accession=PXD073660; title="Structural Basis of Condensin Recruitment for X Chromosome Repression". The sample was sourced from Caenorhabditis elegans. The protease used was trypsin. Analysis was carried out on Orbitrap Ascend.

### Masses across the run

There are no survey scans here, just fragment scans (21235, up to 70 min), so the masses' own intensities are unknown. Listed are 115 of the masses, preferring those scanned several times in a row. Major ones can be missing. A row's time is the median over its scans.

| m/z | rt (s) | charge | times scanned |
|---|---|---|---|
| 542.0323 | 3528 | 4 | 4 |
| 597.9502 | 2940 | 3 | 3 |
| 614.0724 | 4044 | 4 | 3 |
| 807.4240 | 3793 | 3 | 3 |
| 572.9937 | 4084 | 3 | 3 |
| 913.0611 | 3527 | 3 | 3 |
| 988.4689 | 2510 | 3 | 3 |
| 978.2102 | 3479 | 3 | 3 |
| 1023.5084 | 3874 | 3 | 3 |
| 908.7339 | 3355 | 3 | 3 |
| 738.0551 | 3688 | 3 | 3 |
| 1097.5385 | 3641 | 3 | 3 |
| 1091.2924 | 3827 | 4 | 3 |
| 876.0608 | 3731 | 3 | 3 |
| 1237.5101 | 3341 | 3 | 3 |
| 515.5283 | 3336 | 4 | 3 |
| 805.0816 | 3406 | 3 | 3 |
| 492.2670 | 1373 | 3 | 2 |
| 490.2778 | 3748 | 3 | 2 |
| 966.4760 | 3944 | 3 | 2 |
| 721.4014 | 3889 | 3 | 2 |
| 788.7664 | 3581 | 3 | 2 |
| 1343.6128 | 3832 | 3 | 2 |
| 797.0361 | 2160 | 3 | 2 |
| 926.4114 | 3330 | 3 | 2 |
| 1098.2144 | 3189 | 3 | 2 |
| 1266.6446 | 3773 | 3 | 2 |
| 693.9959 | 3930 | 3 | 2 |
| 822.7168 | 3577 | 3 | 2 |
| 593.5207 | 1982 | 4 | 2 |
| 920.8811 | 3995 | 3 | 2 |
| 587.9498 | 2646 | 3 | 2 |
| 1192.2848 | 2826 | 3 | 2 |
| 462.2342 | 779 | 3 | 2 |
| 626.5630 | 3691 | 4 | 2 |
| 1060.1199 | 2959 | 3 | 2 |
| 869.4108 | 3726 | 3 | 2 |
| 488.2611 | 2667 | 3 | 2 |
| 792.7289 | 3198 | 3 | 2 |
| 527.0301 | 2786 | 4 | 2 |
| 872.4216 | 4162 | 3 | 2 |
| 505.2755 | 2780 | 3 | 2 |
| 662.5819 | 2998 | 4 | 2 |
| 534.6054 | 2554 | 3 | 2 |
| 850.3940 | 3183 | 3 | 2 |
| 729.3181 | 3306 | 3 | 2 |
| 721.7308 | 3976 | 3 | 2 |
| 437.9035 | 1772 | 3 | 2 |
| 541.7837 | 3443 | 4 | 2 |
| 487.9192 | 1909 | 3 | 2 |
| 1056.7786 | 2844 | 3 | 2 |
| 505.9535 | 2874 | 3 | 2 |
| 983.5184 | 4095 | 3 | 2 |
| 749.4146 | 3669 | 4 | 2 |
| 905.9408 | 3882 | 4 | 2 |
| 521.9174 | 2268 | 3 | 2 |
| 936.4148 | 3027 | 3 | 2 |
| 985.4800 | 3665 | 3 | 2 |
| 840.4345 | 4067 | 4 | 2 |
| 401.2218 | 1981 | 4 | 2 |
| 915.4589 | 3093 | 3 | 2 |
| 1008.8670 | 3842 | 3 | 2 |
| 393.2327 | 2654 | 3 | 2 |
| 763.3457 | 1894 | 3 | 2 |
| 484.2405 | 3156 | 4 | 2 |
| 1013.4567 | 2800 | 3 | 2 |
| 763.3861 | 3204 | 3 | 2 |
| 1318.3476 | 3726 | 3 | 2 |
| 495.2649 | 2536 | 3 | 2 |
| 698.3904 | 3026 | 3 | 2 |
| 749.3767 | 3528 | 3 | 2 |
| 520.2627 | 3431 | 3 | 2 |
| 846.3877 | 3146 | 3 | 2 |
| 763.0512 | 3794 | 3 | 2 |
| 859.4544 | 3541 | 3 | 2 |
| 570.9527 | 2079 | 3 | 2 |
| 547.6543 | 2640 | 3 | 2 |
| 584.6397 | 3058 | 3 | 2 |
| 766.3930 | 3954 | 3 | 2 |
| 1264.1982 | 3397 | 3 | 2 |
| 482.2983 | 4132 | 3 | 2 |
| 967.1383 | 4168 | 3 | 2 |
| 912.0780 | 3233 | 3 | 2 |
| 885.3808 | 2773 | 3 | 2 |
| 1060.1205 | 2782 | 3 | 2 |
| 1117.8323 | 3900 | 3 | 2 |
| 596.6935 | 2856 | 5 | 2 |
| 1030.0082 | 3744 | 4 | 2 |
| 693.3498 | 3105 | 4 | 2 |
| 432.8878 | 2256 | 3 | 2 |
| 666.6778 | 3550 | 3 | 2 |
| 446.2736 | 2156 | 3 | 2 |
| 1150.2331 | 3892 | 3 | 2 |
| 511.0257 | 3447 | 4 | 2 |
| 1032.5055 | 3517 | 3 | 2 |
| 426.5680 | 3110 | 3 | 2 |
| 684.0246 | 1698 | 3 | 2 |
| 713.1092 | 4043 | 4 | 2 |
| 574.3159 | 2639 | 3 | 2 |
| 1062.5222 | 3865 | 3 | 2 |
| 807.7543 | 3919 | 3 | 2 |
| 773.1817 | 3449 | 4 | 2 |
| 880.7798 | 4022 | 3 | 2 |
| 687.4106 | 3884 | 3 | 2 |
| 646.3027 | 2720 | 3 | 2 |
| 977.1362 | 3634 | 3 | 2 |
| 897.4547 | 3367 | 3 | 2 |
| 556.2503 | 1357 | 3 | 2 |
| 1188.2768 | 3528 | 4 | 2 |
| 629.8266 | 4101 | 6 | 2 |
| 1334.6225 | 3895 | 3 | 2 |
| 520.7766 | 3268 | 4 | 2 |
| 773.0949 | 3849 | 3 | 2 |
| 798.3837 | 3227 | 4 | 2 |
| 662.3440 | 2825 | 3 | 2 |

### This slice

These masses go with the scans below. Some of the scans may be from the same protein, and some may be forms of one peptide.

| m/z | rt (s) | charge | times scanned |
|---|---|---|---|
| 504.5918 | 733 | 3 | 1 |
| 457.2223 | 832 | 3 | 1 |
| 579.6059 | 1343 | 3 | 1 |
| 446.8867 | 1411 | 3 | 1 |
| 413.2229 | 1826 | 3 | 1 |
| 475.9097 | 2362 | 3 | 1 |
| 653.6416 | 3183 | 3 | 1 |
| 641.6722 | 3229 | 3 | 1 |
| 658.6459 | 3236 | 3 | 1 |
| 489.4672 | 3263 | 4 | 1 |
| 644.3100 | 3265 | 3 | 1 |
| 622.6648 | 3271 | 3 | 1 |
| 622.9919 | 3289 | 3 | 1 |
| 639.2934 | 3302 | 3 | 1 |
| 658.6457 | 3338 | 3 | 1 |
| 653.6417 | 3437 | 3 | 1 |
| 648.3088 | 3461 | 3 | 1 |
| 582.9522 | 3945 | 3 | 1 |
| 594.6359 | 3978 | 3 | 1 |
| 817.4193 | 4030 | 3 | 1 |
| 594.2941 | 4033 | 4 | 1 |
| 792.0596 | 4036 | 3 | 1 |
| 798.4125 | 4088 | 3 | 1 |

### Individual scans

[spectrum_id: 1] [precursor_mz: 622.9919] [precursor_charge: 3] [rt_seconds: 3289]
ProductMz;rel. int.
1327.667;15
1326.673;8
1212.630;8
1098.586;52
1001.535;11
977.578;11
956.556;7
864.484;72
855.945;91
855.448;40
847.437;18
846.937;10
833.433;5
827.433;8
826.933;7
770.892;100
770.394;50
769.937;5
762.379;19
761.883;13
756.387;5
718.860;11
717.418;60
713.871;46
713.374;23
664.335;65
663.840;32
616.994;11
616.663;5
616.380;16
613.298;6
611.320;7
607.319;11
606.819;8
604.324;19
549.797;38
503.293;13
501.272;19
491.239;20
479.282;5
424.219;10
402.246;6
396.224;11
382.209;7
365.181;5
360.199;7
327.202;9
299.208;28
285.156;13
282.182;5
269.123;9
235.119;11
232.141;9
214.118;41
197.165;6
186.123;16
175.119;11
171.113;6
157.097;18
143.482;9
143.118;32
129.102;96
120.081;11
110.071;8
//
Assignment: GVGLN[Deamidated]VNNPHFLIMQGR (0.60); else GVGLNVN[Deamidated]NPHFLIMQGR (0.30)
From: Mitotic chromosome and X-chromosome-associated protein mix-1 (mix-1, Q09591)
Peaks accounted for, taking the likeliest candidate:
110.071 imm H
120.081 imm F
129.102 a2
143.118 int GL-CO
157.097 b2
171.113 int GL
175.119 y1
186.123 a3
214.118 b3
232.141 y2
235.119 int PH
299.208 a4
327.202 b4
360.199 y3
424.219 b5-H2O
491.239 y4
501.272 y8++
549.797 y9++
604.324 y5
606.819 y10++
607.319 y10++ 13C
616.994 precursor-H2O+++
663.840 y11++
713.374 y12++
762.379 y13-NH3++
770.892 y13++
827.433 y14++
846.937 b16++
847.437 b16++ 13C
855.945 y15++
864.484 y7
1001.535 y8
1098.586 y9
1212.630 y10
1326.673 y11

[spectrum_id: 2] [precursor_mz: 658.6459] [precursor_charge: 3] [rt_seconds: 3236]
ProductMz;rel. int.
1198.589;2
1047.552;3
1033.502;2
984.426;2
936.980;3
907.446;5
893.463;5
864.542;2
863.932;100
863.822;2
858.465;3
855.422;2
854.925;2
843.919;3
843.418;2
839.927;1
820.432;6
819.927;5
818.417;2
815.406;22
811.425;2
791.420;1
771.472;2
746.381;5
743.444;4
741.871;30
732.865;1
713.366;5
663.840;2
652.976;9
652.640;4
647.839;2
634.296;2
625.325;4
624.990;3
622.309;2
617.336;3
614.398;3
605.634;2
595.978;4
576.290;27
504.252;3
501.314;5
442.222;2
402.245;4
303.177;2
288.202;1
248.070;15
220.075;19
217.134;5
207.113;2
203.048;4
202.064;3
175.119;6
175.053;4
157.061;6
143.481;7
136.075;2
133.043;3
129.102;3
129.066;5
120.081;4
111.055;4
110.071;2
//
Assignment: C[Carbamidomethyl]SPFGMEH[Carbamidomethyl]LDEIVVQR (0.50); else C[Carbamidomethyl]SPFGME[Carbamidomethyl]HLDEIVVQR (0.20)
From: Mitotic chromosome and X-chromosome-associated protein mix-1 (mix-1, Q09591), if the peptide is right
Peaks accounted for, taking the likeliest candidate:
110.071 imm H
120.081 imm F
133.043 a1
175.119 y1
220.075 a2
248.070 b2
303.177 y2
402.245 y3
501.314 y4
576.290 y14+++
614.398 y5
647.839 y10++
652.640 precursor-H2O+++
652.976 precursor-H2O+++ 13C
713.366 y11++
732.865 y12-H2O++
741.871 y12++
743.444 y6
815.406 y13++
854.925 y14-H2O++
855.422 y14-NH3++
858.465 y7
863.932 y14++
907.446 y15++

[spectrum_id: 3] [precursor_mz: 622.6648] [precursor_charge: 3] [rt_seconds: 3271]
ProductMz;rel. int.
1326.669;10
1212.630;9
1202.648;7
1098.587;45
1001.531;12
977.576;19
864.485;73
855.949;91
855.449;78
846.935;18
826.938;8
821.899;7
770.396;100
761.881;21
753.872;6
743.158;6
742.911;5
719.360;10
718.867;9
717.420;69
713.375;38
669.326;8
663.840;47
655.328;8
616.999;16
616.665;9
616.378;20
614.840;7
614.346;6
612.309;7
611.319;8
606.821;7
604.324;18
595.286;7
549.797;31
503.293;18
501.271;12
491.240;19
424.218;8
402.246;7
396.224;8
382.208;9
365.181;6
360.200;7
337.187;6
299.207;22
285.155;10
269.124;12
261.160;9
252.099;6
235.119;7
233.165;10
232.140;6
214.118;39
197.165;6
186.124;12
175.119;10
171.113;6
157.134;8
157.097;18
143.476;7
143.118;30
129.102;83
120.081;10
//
Assignment: GVGLNVNNPHFLIMQGR (0.99)
From: Mitotic chromosome and X-chromosome-associated protein mix-1 (mix-1, Q09591)
Peaks accounted for:
120.081 imm F
129.102 a2
143.118 int GL-CO
157.097 b2
171.113 int GL
175.119 y1
186.124 a3
214.118 b3
232.140 y2
233.165 int FL-CO
235.119 int PH
261.160 int FL
285.155 int GLN
360.200 y3
424.218 b5-NH3
491.240 y4
501.271 y8++
549.797 y9++
604.324 y5
606.821 y10++
616.665 precursor-H2O+++
616.999 precursor-H2O+++ 13C
655.328 y11-NH3++
663.840 y11++
713.375 y12++
761.881 y13-NH3++
770.396 y13++
826.938 y14++
846.935 y15-NH3++
855.449 y15++
855.949 y15++ 13C
1001.531 y8
1098.587 y9
1212.630 y10
1326.669 y11

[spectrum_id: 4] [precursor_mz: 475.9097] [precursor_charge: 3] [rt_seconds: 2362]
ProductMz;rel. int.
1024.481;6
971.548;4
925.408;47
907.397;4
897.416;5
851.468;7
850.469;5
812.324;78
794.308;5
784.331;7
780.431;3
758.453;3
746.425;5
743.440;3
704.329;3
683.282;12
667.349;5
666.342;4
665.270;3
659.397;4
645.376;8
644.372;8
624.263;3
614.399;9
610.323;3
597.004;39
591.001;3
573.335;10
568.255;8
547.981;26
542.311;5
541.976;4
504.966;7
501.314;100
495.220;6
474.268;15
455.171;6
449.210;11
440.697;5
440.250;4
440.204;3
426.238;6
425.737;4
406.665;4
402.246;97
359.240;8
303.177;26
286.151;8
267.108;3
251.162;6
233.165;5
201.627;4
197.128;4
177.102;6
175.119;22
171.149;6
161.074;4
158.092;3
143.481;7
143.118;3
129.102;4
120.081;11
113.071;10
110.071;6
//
Assignment: GMEHLDEIVVQR (0.99)
From: Mitotic chromosome and X-chromosome-associated protein mix-1 (mix-1, Q09591)
Peaks accounted for:
110.071 imm H
158.092 y1-NH3
161.074 a2
175.119 y1
201.627 y3++
251.162 y4++
267.108 int EH
286.151 y2-NH3
303.177 y2
402.246 y3
406.665 b7++
455.171 b4
495.220 int EHLD
501.314 y4
568.255 b5
610.323 y10-H2O++
614.399 y5
665.270 b6-H2O
683.282 b6
743.440 y6
784.331 a7
794.308 b7-H2O
812.324 b7
897.416 a8
907.397 b8-H2O
925.408 b8
971.548 y8
1024.481 b9

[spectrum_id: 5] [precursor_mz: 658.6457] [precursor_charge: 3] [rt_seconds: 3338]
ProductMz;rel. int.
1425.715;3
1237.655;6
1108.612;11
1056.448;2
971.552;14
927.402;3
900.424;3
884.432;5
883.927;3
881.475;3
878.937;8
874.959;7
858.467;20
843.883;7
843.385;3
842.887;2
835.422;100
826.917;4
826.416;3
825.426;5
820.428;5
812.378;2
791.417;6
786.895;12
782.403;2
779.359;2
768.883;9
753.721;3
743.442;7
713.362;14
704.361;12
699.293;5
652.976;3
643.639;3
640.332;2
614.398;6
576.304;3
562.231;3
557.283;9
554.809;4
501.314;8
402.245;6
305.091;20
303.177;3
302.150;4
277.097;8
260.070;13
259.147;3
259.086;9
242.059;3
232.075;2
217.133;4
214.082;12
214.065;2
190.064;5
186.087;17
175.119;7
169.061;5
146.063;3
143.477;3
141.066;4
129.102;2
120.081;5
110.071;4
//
Compared with scan 4, the neutral mass is about 548.21 Da heavier. The peaks in common include scan 4's y1, y2, y3, y4, y5, y6 and y8.
Assignment: [Carbamidomethyl]-C[Carbamidomethyl]SPFGMEHLDEIVVQR (0.90)
From: Mitotic chromosome and X-chromosome-associated protein mix-1 (mix-1, Q09591)
Peaks accounted for:
110.071 imm H
120.081 imm F
175.119 y1
190.064 a1
277.097 a2
302.150 int PFG
303.177 y2
305.091 b2
402.245 y3
501.314 y4
554.809 y9++
557.283 y14+++
562.231 int PFGME
614.398 y5
652.976 precursor-NH3+++
699.293 int PFGMEH
704.361 y12-H2O++
713.362 y12++
743.442 y6
786.895 y13++
826.416 y14-H2O++
826.917 y14-H2O++ 13C
835.422 y14++
858.467 y7
878.937 y15++
971.552 y8
1108.612 y9
1237.655 y10
1425.715 y12

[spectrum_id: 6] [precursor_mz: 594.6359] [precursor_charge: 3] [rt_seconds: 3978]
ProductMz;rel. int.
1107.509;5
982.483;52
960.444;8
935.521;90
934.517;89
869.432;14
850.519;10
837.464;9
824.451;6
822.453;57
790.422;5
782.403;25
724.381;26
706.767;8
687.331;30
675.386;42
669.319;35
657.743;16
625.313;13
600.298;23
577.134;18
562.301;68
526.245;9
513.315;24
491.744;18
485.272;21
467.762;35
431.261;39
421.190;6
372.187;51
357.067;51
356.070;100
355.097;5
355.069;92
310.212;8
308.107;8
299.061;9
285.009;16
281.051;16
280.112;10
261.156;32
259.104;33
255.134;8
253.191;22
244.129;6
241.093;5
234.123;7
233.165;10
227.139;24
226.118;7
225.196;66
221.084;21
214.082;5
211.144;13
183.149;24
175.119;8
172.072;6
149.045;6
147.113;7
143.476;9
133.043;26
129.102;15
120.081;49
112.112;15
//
Assignment: [Carbamidomethyl]-SNILDSIC[Carbamidomethyl]FIMGINK (0.70)
From: Mitotic chromosome and X-chromosome-associated protein mix-1 (mix-1, Q09591), if the peptide is right
Peaks accounted for:
120.081 imm F
129.102 y1-H2O
133.043 imm C(cam)
147.113 y1
241.093 b2-H2O
244.129 y2-NH3
259.104 b2
261.156 y2
372.187 b3
421.190 int IC[Carbamidomethyl]F
431.261 y4
485.272 b4
491.744 y8++
562.301 y5
600.298 b5
669.319 b6-H2O
675.386 y6
687.331 b6
782.403 b7-H2O
822.453 y7
960.444 b8
982.483 y8
1107.509 b9

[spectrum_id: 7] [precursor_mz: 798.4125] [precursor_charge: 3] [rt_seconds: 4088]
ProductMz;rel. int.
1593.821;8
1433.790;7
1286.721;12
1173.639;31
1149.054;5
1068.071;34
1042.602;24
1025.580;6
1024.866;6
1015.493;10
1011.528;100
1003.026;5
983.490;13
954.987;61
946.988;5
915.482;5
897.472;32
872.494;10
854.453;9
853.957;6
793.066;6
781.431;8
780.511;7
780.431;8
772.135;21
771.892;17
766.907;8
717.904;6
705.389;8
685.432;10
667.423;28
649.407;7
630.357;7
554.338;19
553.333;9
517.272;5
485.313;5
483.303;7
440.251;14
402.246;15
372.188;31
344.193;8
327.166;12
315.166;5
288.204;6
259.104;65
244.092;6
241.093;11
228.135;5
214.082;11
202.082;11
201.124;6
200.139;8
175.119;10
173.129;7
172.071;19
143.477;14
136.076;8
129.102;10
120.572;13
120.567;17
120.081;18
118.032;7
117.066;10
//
Assignment: [Carbamidomethyl]-SNILDSIC[Carbamidomethyl]FIMGINKLDNIR (0.70)
From: Mitotic chromosome and X-chromosome-associated protein mix-1 (mix-1, Q09591), if the peptide is right
Peaks accounted for:
117.066 a1
120.081 imm F
173.129 int SI-CO
175.119 y1
200.139 int NI-CO
201.124 int SI
228.135 int NI
241.093 b2-H2O
259.104 b2
288.204 y2
344.193 a3
372.188 b3
402.246 y3
517.272 y4
630.357 y5
853.957 y14++
854.453 y14++ 13C
872.494 y7
897.472 y15++
954.987 y16++
1011.528 y17++
1025.580 y9-NH3
1042.602 y9
1068.071 y18++
1173.639 y10
1286.721 y11
1433.790 y12
1593.821 y13

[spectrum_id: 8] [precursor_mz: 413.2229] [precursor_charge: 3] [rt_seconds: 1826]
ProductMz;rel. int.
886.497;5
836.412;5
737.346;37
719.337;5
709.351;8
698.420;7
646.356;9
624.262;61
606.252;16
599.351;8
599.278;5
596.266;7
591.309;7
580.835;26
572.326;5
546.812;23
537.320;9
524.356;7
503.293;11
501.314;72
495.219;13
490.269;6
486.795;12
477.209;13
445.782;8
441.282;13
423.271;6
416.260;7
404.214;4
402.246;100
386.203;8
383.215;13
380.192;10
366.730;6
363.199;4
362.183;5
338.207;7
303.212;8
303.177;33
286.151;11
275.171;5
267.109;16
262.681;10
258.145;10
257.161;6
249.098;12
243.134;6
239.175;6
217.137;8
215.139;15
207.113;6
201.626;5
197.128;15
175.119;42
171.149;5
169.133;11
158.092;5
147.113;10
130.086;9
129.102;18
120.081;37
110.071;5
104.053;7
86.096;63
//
Relative to scan 4, the neutral mass is about 188.06 Da lighter. Shared peaks include that scan's y1, y2, y3, y3++ and y4. Moved by the same mass: scan 4's b4 to 267.109 (b2 here), b5 to 380.192 (b3 here), b6 to 495.219 (b4 here), b7 to 624.262 (b5 here), b8 to 737.346 (b6 here).
Assignment: EHLDEIVVQR (0.99)
From: Mitotic chromosome and X-chromosome-associated protein mix-1 (mix-1, Q09591)
Peaks accounted for:
86.096 imm L/I
110.071 imm H
158.092 y1-NH3
175.119 y1
201.626 y3++
215.139 int EI-CO
243.134 int EI
249.098 b2-H2O
267.109 b2
286.151 y2-NH3
303.177 y2
362.183 b3-H2O
380.192 b3
402.246 y3
477.209 b4-H2O
495.219 b4
501.314 y4
596.266 a5
606.252 b5-H2O
624.262 b5
709.351 a6
719.337 b6-H2O
737.346 b6
836.412 b7

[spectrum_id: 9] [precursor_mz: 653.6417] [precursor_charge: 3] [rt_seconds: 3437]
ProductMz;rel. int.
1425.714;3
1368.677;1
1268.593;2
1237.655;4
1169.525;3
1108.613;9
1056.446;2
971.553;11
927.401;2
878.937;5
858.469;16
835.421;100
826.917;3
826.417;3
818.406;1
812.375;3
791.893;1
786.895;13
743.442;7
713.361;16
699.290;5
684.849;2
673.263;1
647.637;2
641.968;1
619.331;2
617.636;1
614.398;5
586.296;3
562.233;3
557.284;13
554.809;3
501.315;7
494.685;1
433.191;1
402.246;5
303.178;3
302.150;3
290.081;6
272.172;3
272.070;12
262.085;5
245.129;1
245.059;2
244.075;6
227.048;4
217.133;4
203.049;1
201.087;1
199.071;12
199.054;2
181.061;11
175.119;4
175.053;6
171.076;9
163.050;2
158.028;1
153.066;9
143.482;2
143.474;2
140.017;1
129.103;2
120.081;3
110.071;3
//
Against scan 5, this peptide measures about 15.01 Da lighter. Recurring here: scan 5's y9++, y10, y12, y12++, y13++, y14++, y14+++ and y15++. Shifted by that mass: that scan's b2 to 290.081.
Assignment: [Acetyl]-C[Carbamidomethyl]SPFGMEHLDEIVVQR (0.90)
From: Mitotic chromosome and X-chromosome-associated protein mix-1 (mix-1, Q09591)
Peaks accounted for:
110.071 imm H
120.081 imm F
175.053 a1
175.119 y1
203.049 b1
217.133 int PF-CO
245.129 int PF
262.085 a2
272.070 b2-H2O
290.081 b2
302.150 int PFG
303.178 y2
402.246 y3
433.191 int PFGM
494.685 b8++
501.315 y4
554.809 y9++
557.284 y14+++
562.233 int PFGME
586.296 y15+++
614.398 y5
619.331 y10++
647.637 precursor-H2O+++
673.263 b11++
684.849 y11++
699.290 int PFGMEH
713.361 y12++
743.442 y6
786.895 y13++
826.417 y14-H2O++
826.917 y14-H2O++ 13C
835.421 y14++
858.469 y7
878.937 y15++
971.553 y8
1108.613 y9
1237.655 y10
1425.714 y12

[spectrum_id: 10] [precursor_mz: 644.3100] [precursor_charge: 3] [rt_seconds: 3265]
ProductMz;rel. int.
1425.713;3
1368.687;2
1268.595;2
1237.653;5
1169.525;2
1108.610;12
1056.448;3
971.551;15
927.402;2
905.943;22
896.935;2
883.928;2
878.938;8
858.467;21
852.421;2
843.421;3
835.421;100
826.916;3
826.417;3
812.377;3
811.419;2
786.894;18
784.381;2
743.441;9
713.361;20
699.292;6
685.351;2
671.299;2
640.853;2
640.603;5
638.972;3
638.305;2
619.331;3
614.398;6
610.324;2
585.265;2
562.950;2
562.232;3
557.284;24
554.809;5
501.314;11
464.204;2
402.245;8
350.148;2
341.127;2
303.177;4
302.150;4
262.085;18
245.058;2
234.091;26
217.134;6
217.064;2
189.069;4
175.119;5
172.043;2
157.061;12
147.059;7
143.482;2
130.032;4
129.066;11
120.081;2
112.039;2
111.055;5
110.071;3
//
Against scan 5, the neutral mass is about 43.01 Da lighter. Shared peaks include scan 5's y9++, y10, y12, y12++, y13++, y14++, y14+++ and y15++. Shifted by that mass: that scan's b2 to 262.085.
Assignment: C[Propionamide]SPFGMEHLDEIVVQR (0.90)
From: Mitotic chromosome and X-chromosome-associated protein mix-1 (mix-1, Q09591)
Peaks accounted for:
110.071 imm H
120.081 imm F
147.059 a1
175.119 y1
189.069 int GM
234.091 a2
262.085 b2
302.150 int PFG
303.177 y2
341.127 b3-H2O
402.245 y3
501.314 y4
554.809 y9++
557.284 y14+++
562.232 int PFGME
610.324 y10-H2O++
614.398 y5
619.331 y10++
638.305 precursor-H2O+++
699.292 int PFGMEH
713.361 y12++
743.441 y6
786.894 y13++
826.417 y14-H2O++
826.916 y14-H2O++ 13C
835.421 y14++
858.467 y7
878.938 y15++
971.551 y8
1108.610 y9
1237.653 y10
1368.687 y11
1425.713 y12

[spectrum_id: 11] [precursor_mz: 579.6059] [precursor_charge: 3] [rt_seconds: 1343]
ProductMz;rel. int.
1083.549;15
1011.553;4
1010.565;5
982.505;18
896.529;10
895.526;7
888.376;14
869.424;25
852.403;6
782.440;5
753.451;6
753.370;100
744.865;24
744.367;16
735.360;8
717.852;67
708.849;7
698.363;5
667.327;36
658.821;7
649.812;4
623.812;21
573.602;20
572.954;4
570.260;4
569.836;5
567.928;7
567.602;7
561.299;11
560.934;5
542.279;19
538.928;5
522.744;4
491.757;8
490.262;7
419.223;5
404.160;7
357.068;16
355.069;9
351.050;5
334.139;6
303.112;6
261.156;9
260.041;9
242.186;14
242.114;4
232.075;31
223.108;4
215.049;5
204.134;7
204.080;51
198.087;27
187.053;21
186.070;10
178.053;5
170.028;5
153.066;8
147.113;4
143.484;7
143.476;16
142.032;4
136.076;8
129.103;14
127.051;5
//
Assignment: GC[Propionamide]ATSYTLNGHAATNGK (0.75)
From: Mitotic chromosome and X-chromosome-associated protein mix-1 (mix-1, Q09591), if the peptide is right
Peaks accounted for:
129.103 y1-H2O
136.076 imm Y
147.113 y1
204.080 a2
204.134 y2
232.075 b2
303.112 b3
404.160 b4
419.223 y4
490.262 y5
491.757 y10++
542.279 y11++
561.299 y6
573.602 precursor-H2O+++
623.812 y12++
658.821 y13-NH3++
667.327 y13++
698.363 y7
708.849 y14-H2O++
717.852 y14++
744.367 y15-H2O++
744.865 y15-H2O++ 13C
753.370 y15++
852.403 y9-NH3
869.424 y9
982.505 y10
1083.549 y11

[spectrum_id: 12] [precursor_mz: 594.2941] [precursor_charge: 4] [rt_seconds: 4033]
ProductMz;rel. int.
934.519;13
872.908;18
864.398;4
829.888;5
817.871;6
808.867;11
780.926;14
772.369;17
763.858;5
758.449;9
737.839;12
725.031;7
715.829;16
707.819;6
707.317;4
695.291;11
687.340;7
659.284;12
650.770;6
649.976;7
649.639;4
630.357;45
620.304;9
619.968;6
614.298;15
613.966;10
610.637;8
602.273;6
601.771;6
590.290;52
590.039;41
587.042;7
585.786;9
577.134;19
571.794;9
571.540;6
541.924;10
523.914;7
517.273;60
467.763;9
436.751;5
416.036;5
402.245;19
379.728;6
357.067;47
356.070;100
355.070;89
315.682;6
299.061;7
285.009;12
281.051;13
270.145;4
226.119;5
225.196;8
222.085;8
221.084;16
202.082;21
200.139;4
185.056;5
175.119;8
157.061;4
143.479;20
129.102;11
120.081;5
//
Assignment: SNILDSIC[Carbamidomethyl]FIMGINKLDNIR with a calcium ion in place of two protons (+37.947 Da) (unlocalised) (0.40)
From: Mitotic chromosome and X-chromosome-associated protein mix-1 (mix-1, Q09591), if the peptide is right
Peaks accounted for:
120.081 imm F
175.119 y1
185.056 b2-NH3
202.082 b2
315.682 y5++
379.728 y6++
402.245 y3
436.751 y7++
517.273 y4
590.039 precursor-NH3++++
590.290 precursor-NH3++++ 13C
630.357 y5
649.639 y16+++
649.976 y16+++ 13C
687.340 y17+++
725.031 y18+++
758.449 y6
864.398 b15-NH3++
872.908 b15++

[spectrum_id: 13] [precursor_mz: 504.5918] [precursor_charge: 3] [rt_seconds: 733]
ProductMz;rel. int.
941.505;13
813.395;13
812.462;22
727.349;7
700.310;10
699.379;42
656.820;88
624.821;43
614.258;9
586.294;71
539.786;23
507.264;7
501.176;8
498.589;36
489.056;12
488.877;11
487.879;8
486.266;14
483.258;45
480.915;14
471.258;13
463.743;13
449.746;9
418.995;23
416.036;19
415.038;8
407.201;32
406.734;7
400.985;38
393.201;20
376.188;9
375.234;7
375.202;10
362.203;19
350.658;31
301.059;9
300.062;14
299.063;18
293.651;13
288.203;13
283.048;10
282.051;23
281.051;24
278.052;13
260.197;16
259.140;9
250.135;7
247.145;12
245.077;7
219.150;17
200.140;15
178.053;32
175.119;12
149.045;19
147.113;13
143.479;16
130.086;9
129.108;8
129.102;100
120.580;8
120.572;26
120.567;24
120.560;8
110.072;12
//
Assignment: AKSM[Oxidation]HELISHGGTK (0.99)
From: Mitotic chromosome and X-chromosome-associated protein mix-1 (mix-1, Q09591)
Peaks accounted for:
110.072 imm H
129.102 y1-H2O
130.086 y1-NH3
147.113 y1
200.140 b2
250.135 y5++
293.651 y6++
350.658 b6++
362.203 y4
406.734 y8++
407.201 b7++
463.743 b8++
471.258 y9++
480.915 y13+++
483.258 precursor-CH4SO+++
498.589 precursor-H2O+++
501.176 int SM[Oxidation]HE
507.264 b9++
539.786 y10++
586.294 y6
624.821 y12-CH4SO++
656.820 y12++
699.379 y7
700.310 b6
812.462 y8
813.395 b7
941.505 y9

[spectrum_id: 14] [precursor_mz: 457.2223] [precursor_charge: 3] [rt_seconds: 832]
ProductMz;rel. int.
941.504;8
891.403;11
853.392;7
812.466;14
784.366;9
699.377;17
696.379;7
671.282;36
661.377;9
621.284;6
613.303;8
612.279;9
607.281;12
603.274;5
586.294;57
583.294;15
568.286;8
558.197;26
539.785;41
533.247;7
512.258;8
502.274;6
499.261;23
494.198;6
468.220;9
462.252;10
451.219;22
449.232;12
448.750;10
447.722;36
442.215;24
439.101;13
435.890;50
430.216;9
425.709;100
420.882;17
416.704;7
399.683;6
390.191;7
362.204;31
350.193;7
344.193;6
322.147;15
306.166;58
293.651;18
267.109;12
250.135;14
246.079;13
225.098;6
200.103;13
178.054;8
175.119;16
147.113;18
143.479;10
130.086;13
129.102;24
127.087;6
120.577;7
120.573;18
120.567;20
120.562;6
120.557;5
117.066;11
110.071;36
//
Relative to scan 13, the neutral mass is about 142.11 Da lighter. The peaks in common include that scan's y4, y5++, y6, y6++, y7, y8, y9 and y10++. Moved by the same mass: that scan's b6 to 558.197 (b4 here), b7 to 671.282 (b5 here).
Assignment: [Carbamidomethyl]-SM[Oxidation]HELISHGGTK (0.80)
From: Mitotic chromosome and X-chromosome-associated protein mix-1 (mix-1, Q09591), if the peptide is right
Peaks accounted for:
110.071 imm H
117.066 a1
129.102 y1-H2O
130.086 y1-NH3
147.113 y1
225.098 int SH
250.135 y5++
267.109 int HE
293.651 y6++
344.193 y4-H2O
350.193 y7++
362.204 y4
435.890 precursor-CH4SO+++
451.219 precursor-H2O+++
462.252 y9-H2O++
494.198 b4-CH4SO
499.261 y5
533.247 b9++
539.785 y10++
558.197 b4
568.286 y6-H2O
586.294 y6
603.274 b11-H2O++
607.281 b5-CH4SO
612.279 b11++
613.303 y11++
671.282 b5
699.377 y7
784.366 b6
812.466 y8
853.392 b7-H2O
941.504 y9

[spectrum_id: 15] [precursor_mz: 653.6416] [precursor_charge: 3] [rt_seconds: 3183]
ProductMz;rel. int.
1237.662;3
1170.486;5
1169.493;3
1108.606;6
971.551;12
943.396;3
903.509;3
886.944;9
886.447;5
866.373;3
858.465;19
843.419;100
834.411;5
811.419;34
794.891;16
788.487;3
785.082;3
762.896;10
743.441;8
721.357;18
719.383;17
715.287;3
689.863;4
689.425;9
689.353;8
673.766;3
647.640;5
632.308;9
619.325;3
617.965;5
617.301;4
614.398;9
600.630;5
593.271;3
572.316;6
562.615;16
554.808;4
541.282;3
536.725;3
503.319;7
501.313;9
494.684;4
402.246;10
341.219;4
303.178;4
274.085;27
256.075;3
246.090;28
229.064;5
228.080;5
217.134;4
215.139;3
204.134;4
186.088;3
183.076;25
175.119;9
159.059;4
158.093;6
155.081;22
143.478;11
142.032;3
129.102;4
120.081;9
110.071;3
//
Compared with scan 5, this peptide measures about 15.01 Da lighter. Shared peaks include scan 5's y4, y5, y6, y7, y8, y9, y9++ and y10.
Assignment: [Delta:H(2)C(2)]-C[Carbamidomethyl]SPFGM[Oxidation]EHLDEIVVQR (0.90)
From: Mitotic chromosome and X-chromosome-associated protein mix-1 (mix-1, Q09591)
Peaks accounted for:
110.071 imm H
120.081 imm F
158.093 y1-NH3
159.059 a1
175.119 y1
246.090 a2
256.075 b2-H2O
274.085 b2
303.178 y2
402.246 y3
494.684 b8++
501.313 y4
554.808 y9++
562.615 y14+++
614.398 y5
619.325 y10++
632.308 precursor-CH4SO+++
647.640 precursor-H2O+++
715.287 int PFGM[Oxidation]EH
721.357 y12++
743.441 y6
762.896 y13-CH4SO++
794.891 y13++
811.419 y14-CH4SO++
834.411 y14-H2O++
843.419 y14++
858.465 y7
971.551 y8
1108.606 y9
1237.662 y10

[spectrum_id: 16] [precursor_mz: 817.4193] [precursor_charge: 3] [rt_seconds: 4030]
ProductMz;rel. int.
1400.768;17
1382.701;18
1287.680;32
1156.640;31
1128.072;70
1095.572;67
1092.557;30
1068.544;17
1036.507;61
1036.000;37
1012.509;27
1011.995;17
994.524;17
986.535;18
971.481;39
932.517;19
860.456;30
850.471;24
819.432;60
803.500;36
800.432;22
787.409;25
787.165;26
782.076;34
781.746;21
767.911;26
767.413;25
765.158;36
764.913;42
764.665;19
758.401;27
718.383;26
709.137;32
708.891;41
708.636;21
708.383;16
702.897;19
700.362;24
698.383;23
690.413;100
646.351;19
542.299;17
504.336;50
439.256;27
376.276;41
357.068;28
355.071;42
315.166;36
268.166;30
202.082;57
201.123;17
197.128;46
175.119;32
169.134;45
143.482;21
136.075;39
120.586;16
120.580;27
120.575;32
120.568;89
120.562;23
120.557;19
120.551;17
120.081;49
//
Assignment: unassigned

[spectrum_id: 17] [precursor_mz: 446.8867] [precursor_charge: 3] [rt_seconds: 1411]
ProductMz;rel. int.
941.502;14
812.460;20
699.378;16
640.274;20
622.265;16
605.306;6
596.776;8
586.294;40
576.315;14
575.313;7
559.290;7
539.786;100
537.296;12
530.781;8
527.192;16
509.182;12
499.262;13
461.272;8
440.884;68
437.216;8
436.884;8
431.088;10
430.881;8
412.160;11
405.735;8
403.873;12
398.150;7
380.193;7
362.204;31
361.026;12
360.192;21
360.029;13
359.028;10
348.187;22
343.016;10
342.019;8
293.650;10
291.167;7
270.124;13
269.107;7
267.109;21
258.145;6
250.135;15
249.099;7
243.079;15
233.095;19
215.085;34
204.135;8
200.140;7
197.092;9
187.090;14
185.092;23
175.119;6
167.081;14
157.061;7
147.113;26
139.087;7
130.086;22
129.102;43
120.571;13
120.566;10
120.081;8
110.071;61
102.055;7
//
Against scan 13, this peptide measures about 173.12 Da lighter. Recurring here: that scan's y4, y5++, y6, y6++, y7, y8, y9 and y10++. Moved by the same mass: scan 13's b6 to 527.192 (b4 here), b7 to 640.274 (b5 here).
Assignment: [Acetyl]-SMHELISHGGTK (0.90)
From: Mitotic chromosome and X-chromosome-associated protein mix-1 (mix-1, Q09591)
Peaks accounted for:
102.055 a1
110.071 imm H
129.102 y1-H2O
130.086 y1-NH3
147.113 y1
233.095 a2
243.079 b2-H2O
249.099 int HE-H2O
250.135 y5++
267.109 int HE
269.107 int MH
293.650 y6++
360.192 y10+++
362.204 y4
380.193 int HEL
398.150 b3
403.873 y11+++
440.884 precursor-H2O+++
499.262 y5
509.182 b4-H2O
527.192 b4
530.781 y10-H2O++
539.786 y10++
586.294 y6
596.776 b11++
605.306 y11++
622.265 b5-H2O
640.274 b5
699.378 y7
812.460 y8
941.502 y9

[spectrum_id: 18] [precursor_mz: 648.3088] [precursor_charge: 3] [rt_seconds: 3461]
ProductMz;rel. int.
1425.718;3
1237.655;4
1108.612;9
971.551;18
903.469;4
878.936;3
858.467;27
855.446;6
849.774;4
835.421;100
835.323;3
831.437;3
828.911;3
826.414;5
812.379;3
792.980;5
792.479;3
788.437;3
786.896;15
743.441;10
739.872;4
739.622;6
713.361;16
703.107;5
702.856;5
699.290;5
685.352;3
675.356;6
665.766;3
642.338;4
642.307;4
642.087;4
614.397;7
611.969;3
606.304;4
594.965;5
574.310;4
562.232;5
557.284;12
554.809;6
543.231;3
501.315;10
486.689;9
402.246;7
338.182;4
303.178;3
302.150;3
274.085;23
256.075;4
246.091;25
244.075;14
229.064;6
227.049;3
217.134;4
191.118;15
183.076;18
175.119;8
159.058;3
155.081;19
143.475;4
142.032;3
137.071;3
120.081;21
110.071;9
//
Relative to scan 15, this peptide measures about 16.00 Da lighter. The peaks in common include scan 15's y4, y5, y6, y7, y8, y9, y9++ and y10. Shifted by that mass, divided by the ion's charge: that scan's b8++ to 486.689, y12++ to 713.361, y13++ to 786.896, y14++ to 835.421, y14+++ to 557.284.
Assignment: [Delta:H(2)C(2)]-C[Carbamidomethyl]SPFGMEHLDEIVVQR (0.90)
From: Mitotic chromosome and X-chromosome-associated protein mix-1 (mix-1, Q09591)
Peaks accounted for:
110.071 imm H
120.081 imm F
159.058 a1
175.119 y1
246.091 a2
256.075 b2-H2O
274.085 b2
302.150 int PFG
303.178 y2
402.246 y3
486.689 b8++
501.315 y4
543.231 b9++
554.809 y9++
557.284 y14+++
562.232 int PFGME
614.397 y5
642.307 precursor-H2O+++
699.290 int PFGMEH
713.361 y12++
743.441 y6
786.896 y13++
826.414 y14-H2O++
835.421 y14++
858.467 y7
878.936 y15++
971.551 y8
1108.612 y9
1237.655 y10
1425.718 y12

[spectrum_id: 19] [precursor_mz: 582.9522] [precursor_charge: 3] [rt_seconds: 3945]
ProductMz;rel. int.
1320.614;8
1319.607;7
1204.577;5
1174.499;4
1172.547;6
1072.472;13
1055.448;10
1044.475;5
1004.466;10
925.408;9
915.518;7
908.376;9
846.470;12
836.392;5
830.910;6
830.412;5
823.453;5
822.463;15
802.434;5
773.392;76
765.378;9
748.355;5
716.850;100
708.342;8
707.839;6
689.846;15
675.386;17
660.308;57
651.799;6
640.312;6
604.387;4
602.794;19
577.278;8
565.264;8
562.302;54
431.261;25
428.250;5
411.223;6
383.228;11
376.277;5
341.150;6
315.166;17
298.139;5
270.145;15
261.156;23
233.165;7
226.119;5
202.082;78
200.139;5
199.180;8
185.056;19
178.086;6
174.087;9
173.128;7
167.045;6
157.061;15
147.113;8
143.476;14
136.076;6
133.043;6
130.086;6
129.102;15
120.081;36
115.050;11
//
Assignment: SNILDSIC[Carbamidomethyl]FIMGINK with a sodium ion in place of a proton (+21.982 Da) (unlocalised) (0.90)
From: Mitotic chromosome and X-chromosome-associated protein mix-1 (mix-1, Q09591)
Peaks accounted for:
120.081 imm F
129.102 y1-H2O
130.086 y1-NH3
133.043 imm C(cam)
147.113 y1
174.087 a2
185.056 b2-NH3
202.082 b2
261.156 y2
298.139 b3-NH3
315.166 b3
411.223 b4-NH3
428.250 b4
431.261 y4
562.302 y5
565.264 b5
577.278 precursor-NH3+++
651.799 y11-NH3++
660.308 y11++
675.386 y6
707.839 y12-H2O++
708.342 y12-NH3++
716.850 y12++
748.355 b7-NH3
765.378 b7
773.392 y13++
830.412 y14++
830.910 y14++ 13C
908.376 b8-NH3
925.408 b8
1044.475 a9
1055.448 b9-NH3
1072.472 b9
1319.607 y11
1320.614 y11 13C

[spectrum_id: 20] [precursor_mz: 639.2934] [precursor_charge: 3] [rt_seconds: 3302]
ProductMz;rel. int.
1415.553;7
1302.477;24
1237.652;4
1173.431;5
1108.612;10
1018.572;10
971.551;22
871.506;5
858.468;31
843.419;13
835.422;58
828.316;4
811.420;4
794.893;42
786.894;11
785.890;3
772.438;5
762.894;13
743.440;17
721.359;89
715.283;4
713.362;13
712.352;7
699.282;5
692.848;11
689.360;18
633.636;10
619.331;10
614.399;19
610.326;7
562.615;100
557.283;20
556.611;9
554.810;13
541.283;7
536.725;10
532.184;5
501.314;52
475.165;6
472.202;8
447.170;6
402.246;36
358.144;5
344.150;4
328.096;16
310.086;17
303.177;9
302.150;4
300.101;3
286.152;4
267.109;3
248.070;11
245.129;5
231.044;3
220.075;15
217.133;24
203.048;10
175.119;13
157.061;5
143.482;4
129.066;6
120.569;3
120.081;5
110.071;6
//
Against scan 15, the neutral mass is about 43.04 Da lighter. Shared peaks include that scan's y9, y9++, y10, y10++, y12++, y13++, y14++ and y14+++. Moved by the same mass: scan 15's b2 to 231.044.
Assignment: C[Pyro-carbamidomethyl]SPFGM[Oxidation]EHLDEIVVQR (0.75)
From: Mitotic chromosome and X-chromosome-associated protein mix-1 (mix-1, Q09591), if the peptide is right
Peaks accounted for:
110.071 imm H
120.081 imm F
175.119 y1
203.048 a2
217.133 int PF-CO
231.044 b2
245.129 int PF
267.109 int EH
286.152 y2-NH3
300.101 a3
302.150 int PFG
303.177 y2
310.086 b3-H2O
328.096 b3
402.246 y3
447.170 a4
475.165 b4
501.314 y4
532.184 b5
554.810 y9++
562.615 y14+++
610.326 y10-H2O++
614.399 y5
619.331 y10++
689.360 y12-CH4SO++
692.848 y11++
699.282 b12-H2O++
712.352 y12-H2O++
715.283 int PFGM[Oxidation]EH
721.359 y12++
743.440 y6
762.894 y13-CH4SO++
785.890 y13-H2O++
794.893 y13++
811.420 y14-CH4SO++
843.419 y14++
858.468 y7
971.551 y8
1108.612 y9
1173.431 b10
1237.652 y10
1302.477 b11
1415.553 b12

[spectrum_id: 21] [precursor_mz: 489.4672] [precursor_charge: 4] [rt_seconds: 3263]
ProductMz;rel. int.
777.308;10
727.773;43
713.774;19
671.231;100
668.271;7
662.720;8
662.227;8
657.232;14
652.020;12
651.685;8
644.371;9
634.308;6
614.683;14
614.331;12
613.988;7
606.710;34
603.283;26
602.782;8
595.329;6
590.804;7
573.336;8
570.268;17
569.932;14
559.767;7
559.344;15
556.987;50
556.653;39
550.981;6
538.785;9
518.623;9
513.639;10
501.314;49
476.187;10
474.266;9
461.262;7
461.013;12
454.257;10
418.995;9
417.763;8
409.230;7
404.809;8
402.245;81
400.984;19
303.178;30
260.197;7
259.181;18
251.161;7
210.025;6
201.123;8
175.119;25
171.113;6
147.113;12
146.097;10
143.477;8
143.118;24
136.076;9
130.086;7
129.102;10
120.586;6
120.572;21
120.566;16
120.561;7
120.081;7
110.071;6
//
Assignment: C[Carbamidomethyl]SPFGMEHLDEIVVQR + a calcium ion in place of two protons (+37.947 Da) (site open) (0.40)
From: Mitotic chromosome and X-chromosome-associated protein mix-1 (mix-1, Q09591), if the peptide is right
Peaks accounted for:
110.071 imm H
120.081 imm F
175.119 y1
251.161 y4++
303.178 y2
402.245 y3
501.314 y4
569.932 y14+++
570.268 y14+++ 13C
606.710 b10++
662.227 b11-H2O++
671.231 b11++
727.773 b12++
777.308 b13++

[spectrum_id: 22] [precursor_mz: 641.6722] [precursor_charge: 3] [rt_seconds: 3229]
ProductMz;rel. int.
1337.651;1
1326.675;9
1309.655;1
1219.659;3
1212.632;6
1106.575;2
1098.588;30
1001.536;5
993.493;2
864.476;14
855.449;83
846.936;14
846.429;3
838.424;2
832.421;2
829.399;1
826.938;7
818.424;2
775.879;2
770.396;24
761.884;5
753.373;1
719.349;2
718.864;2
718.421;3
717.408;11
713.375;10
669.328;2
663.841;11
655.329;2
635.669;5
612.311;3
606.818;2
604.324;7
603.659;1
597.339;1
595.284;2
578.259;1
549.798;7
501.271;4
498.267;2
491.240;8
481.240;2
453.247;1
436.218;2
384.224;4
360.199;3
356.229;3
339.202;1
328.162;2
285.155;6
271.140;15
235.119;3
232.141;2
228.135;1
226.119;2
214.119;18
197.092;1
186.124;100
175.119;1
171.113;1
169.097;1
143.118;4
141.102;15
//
Against scan 3, this peptide measures about 57.02 Da heavier. Recurring here: scan 3's y10, y10++, y11, y11++, y12++, y13++, y14++ and y15++. Moved by the same mass: that scan's b2 to 214.119, b3 to 271.140.
Assignment: [Carbamidomethyl]-GVGLNVNNPHFLIMQGR (0.60)
From: Mitotic chromosome and X-chromosome-associated protein mix-1 (mix-1, Q09591), if the peptide is right
Peaks accounted for:
143.118 int GL-CO
171.113 int GL
175.119 y1
186.124 a2
214.119 b2
228.135 int LN
232.141 y2
235.119 int PH
271.140 b3
285.155 int GLN
328.162 int NVN
356.229 a4
360.199 y3
384.224 b4
481.240 b5-NH3
491.240 y4
498.267 b5
501.271 y8++
549.798 y9++
597.339 b6
603.659 y16+++
604.324 y5
606.818 y10++
635.669 precursor-H2O+++
655.329 y11-NH3++
663.841 y11++
713.375 y12++
717.408 y6
761.884 y13-NH3++
770.396 y13++
818.424 y14-NH3++
826.938 y14++
846.936 y15-NH3++
855.449 y15++
864.476 y7
1001.536 y8
1098.588 y9
1212.632 y10
1309.655 y11-NH3
1326.675 y11

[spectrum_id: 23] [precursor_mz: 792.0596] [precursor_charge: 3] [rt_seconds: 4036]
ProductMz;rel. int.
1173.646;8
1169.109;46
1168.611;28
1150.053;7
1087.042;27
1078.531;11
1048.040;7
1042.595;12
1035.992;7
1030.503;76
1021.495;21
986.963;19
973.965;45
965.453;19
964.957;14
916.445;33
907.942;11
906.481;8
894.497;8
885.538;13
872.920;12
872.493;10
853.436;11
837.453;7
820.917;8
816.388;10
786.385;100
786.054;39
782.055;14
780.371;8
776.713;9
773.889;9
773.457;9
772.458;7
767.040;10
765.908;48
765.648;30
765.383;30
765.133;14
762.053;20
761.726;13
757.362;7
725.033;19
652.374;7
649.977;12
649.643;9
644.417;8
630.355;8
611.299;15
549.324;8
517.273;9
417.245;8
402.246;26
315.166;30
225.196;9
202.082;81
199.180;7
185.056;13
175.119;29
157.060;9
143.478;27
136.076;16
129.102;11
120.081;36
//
Assignment: not identified

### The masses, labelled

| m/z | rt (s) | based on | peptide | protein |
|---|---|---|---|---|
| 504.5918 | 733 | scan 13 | AKSM[Oxidation]HELISHGGTK | mix-1 |
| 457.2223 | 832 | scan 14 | [Carbamidomethyl]-SM[Oxidation]HELISHGGTK (uncertain) | mix-1, if the peptide is right |
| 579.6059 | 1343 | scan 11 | GC[Propionamide]ATSYTLNGHAATNGK (uncertain) | mix-1, if the peptide is right |
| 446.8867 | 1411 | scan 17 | [Acetyl]-SMHELISHGGTK | mix-1 |
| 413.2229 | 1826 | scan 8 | EHLDEIVVQR | mix-1 |
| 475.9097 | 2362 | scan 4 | GMEHLDEIVVQR | mix-1 |
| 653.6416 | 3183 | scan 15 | [Delta:H(2)C(2)]-C[Carbamidomethyl]SPFGM[Oxidation]EHLDEIVVQR | mix-1 |
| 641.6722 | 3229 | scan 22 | [Carbamidomethyl]-GVGLNVNNPHFLIMQGR (uncertain) | mix-1, if the peptide is right |
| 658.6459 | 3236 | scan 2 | C[Carbamidomethyl]SPFGMEH[Carbamidomethyl]LDEIVVQR (uncertain) | mix-1, if the peptide is right |
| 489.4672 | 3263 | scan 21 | C[Carbamidomethyl]SPFGMEHLDEIVVQR and a calcium ion in place of two protons (+37.947 Da), position not fixed by the fragments (only a guess) | mix-1, if the peptide is right |
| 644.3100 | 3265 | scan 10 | C[Propionamide]SPFGMEHLDEIVVQR | mix-1 |
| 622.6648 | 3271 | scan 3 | GVGLNVNNPHFLIMQGR | mix-1 |
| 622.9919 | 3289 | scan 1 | GVGLN[Deamidated]VNNPHFLIMQGR (site uncertain) | mix-1 |
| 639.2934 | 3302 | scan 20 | C[Pyro-carbamidomethyl]SPFGM[Oxidation]EHLDEIVVQR (uncertain) | mix-1, if the peptide is right |
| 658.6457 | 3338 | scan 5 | [Carbamidomethyl]-C[Carbamidomethyl]SPFGMEHLDEIVVQR | mix-1 |
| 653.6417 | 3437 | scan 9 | [Acetyl]-C[Carbamidomethyl]SPFGMEHLDEIVVQR | mix-1 |
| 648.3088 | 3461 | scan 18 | [Delta:H(2)C(2)]-C[Carbamidomethyl]SPFGMEHLDEIVVQR | mix-1 |
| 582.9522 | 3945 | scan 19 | SNILDSIC[Carbamidomethyl]FIMGINK and a sodium ion in place of a proton (+21.982 Da), position not fixed by the fragments | mix-1 |
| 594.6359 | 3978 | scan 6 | [Carbamidomethyl]-SNILDSIC[Carbamidomethyl]FIMGINK (uncertain) | mix-1, if the peptide is right |
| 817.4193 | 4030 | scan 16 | unknown | - |
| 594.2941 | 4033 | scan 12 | SNILDSIC[Carbamidomethyl]FIMGINKLDNIR with a calcium ion in place of two protons (+37.947 Da) (unlocalised) (only a guess) | mix-1, if the peptide is right |
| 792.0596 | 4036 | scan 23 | unknown | - |
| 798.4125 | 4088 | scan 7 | [Carbamidomethyl]-SNILDSIC[Carbamidomethyl]FIMGINKLDNIR (uncertain) | mix-1, if the peptide is right |

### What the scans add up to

- Scans 1, 3, 4, 5, 8, 9, 10, 13, 15, 17, 18 and 19: 7 peptides of Mitotic chromosome and X-chromosome-associated protein mix-1 (mix-1, Q09591). These scans cover residues 39-53, 59-72, 86-101 and 134-150 of its 1244 residues. Scans 2, 6, 7, 11, 12, 14, 20, 21 and 22 may belong here too.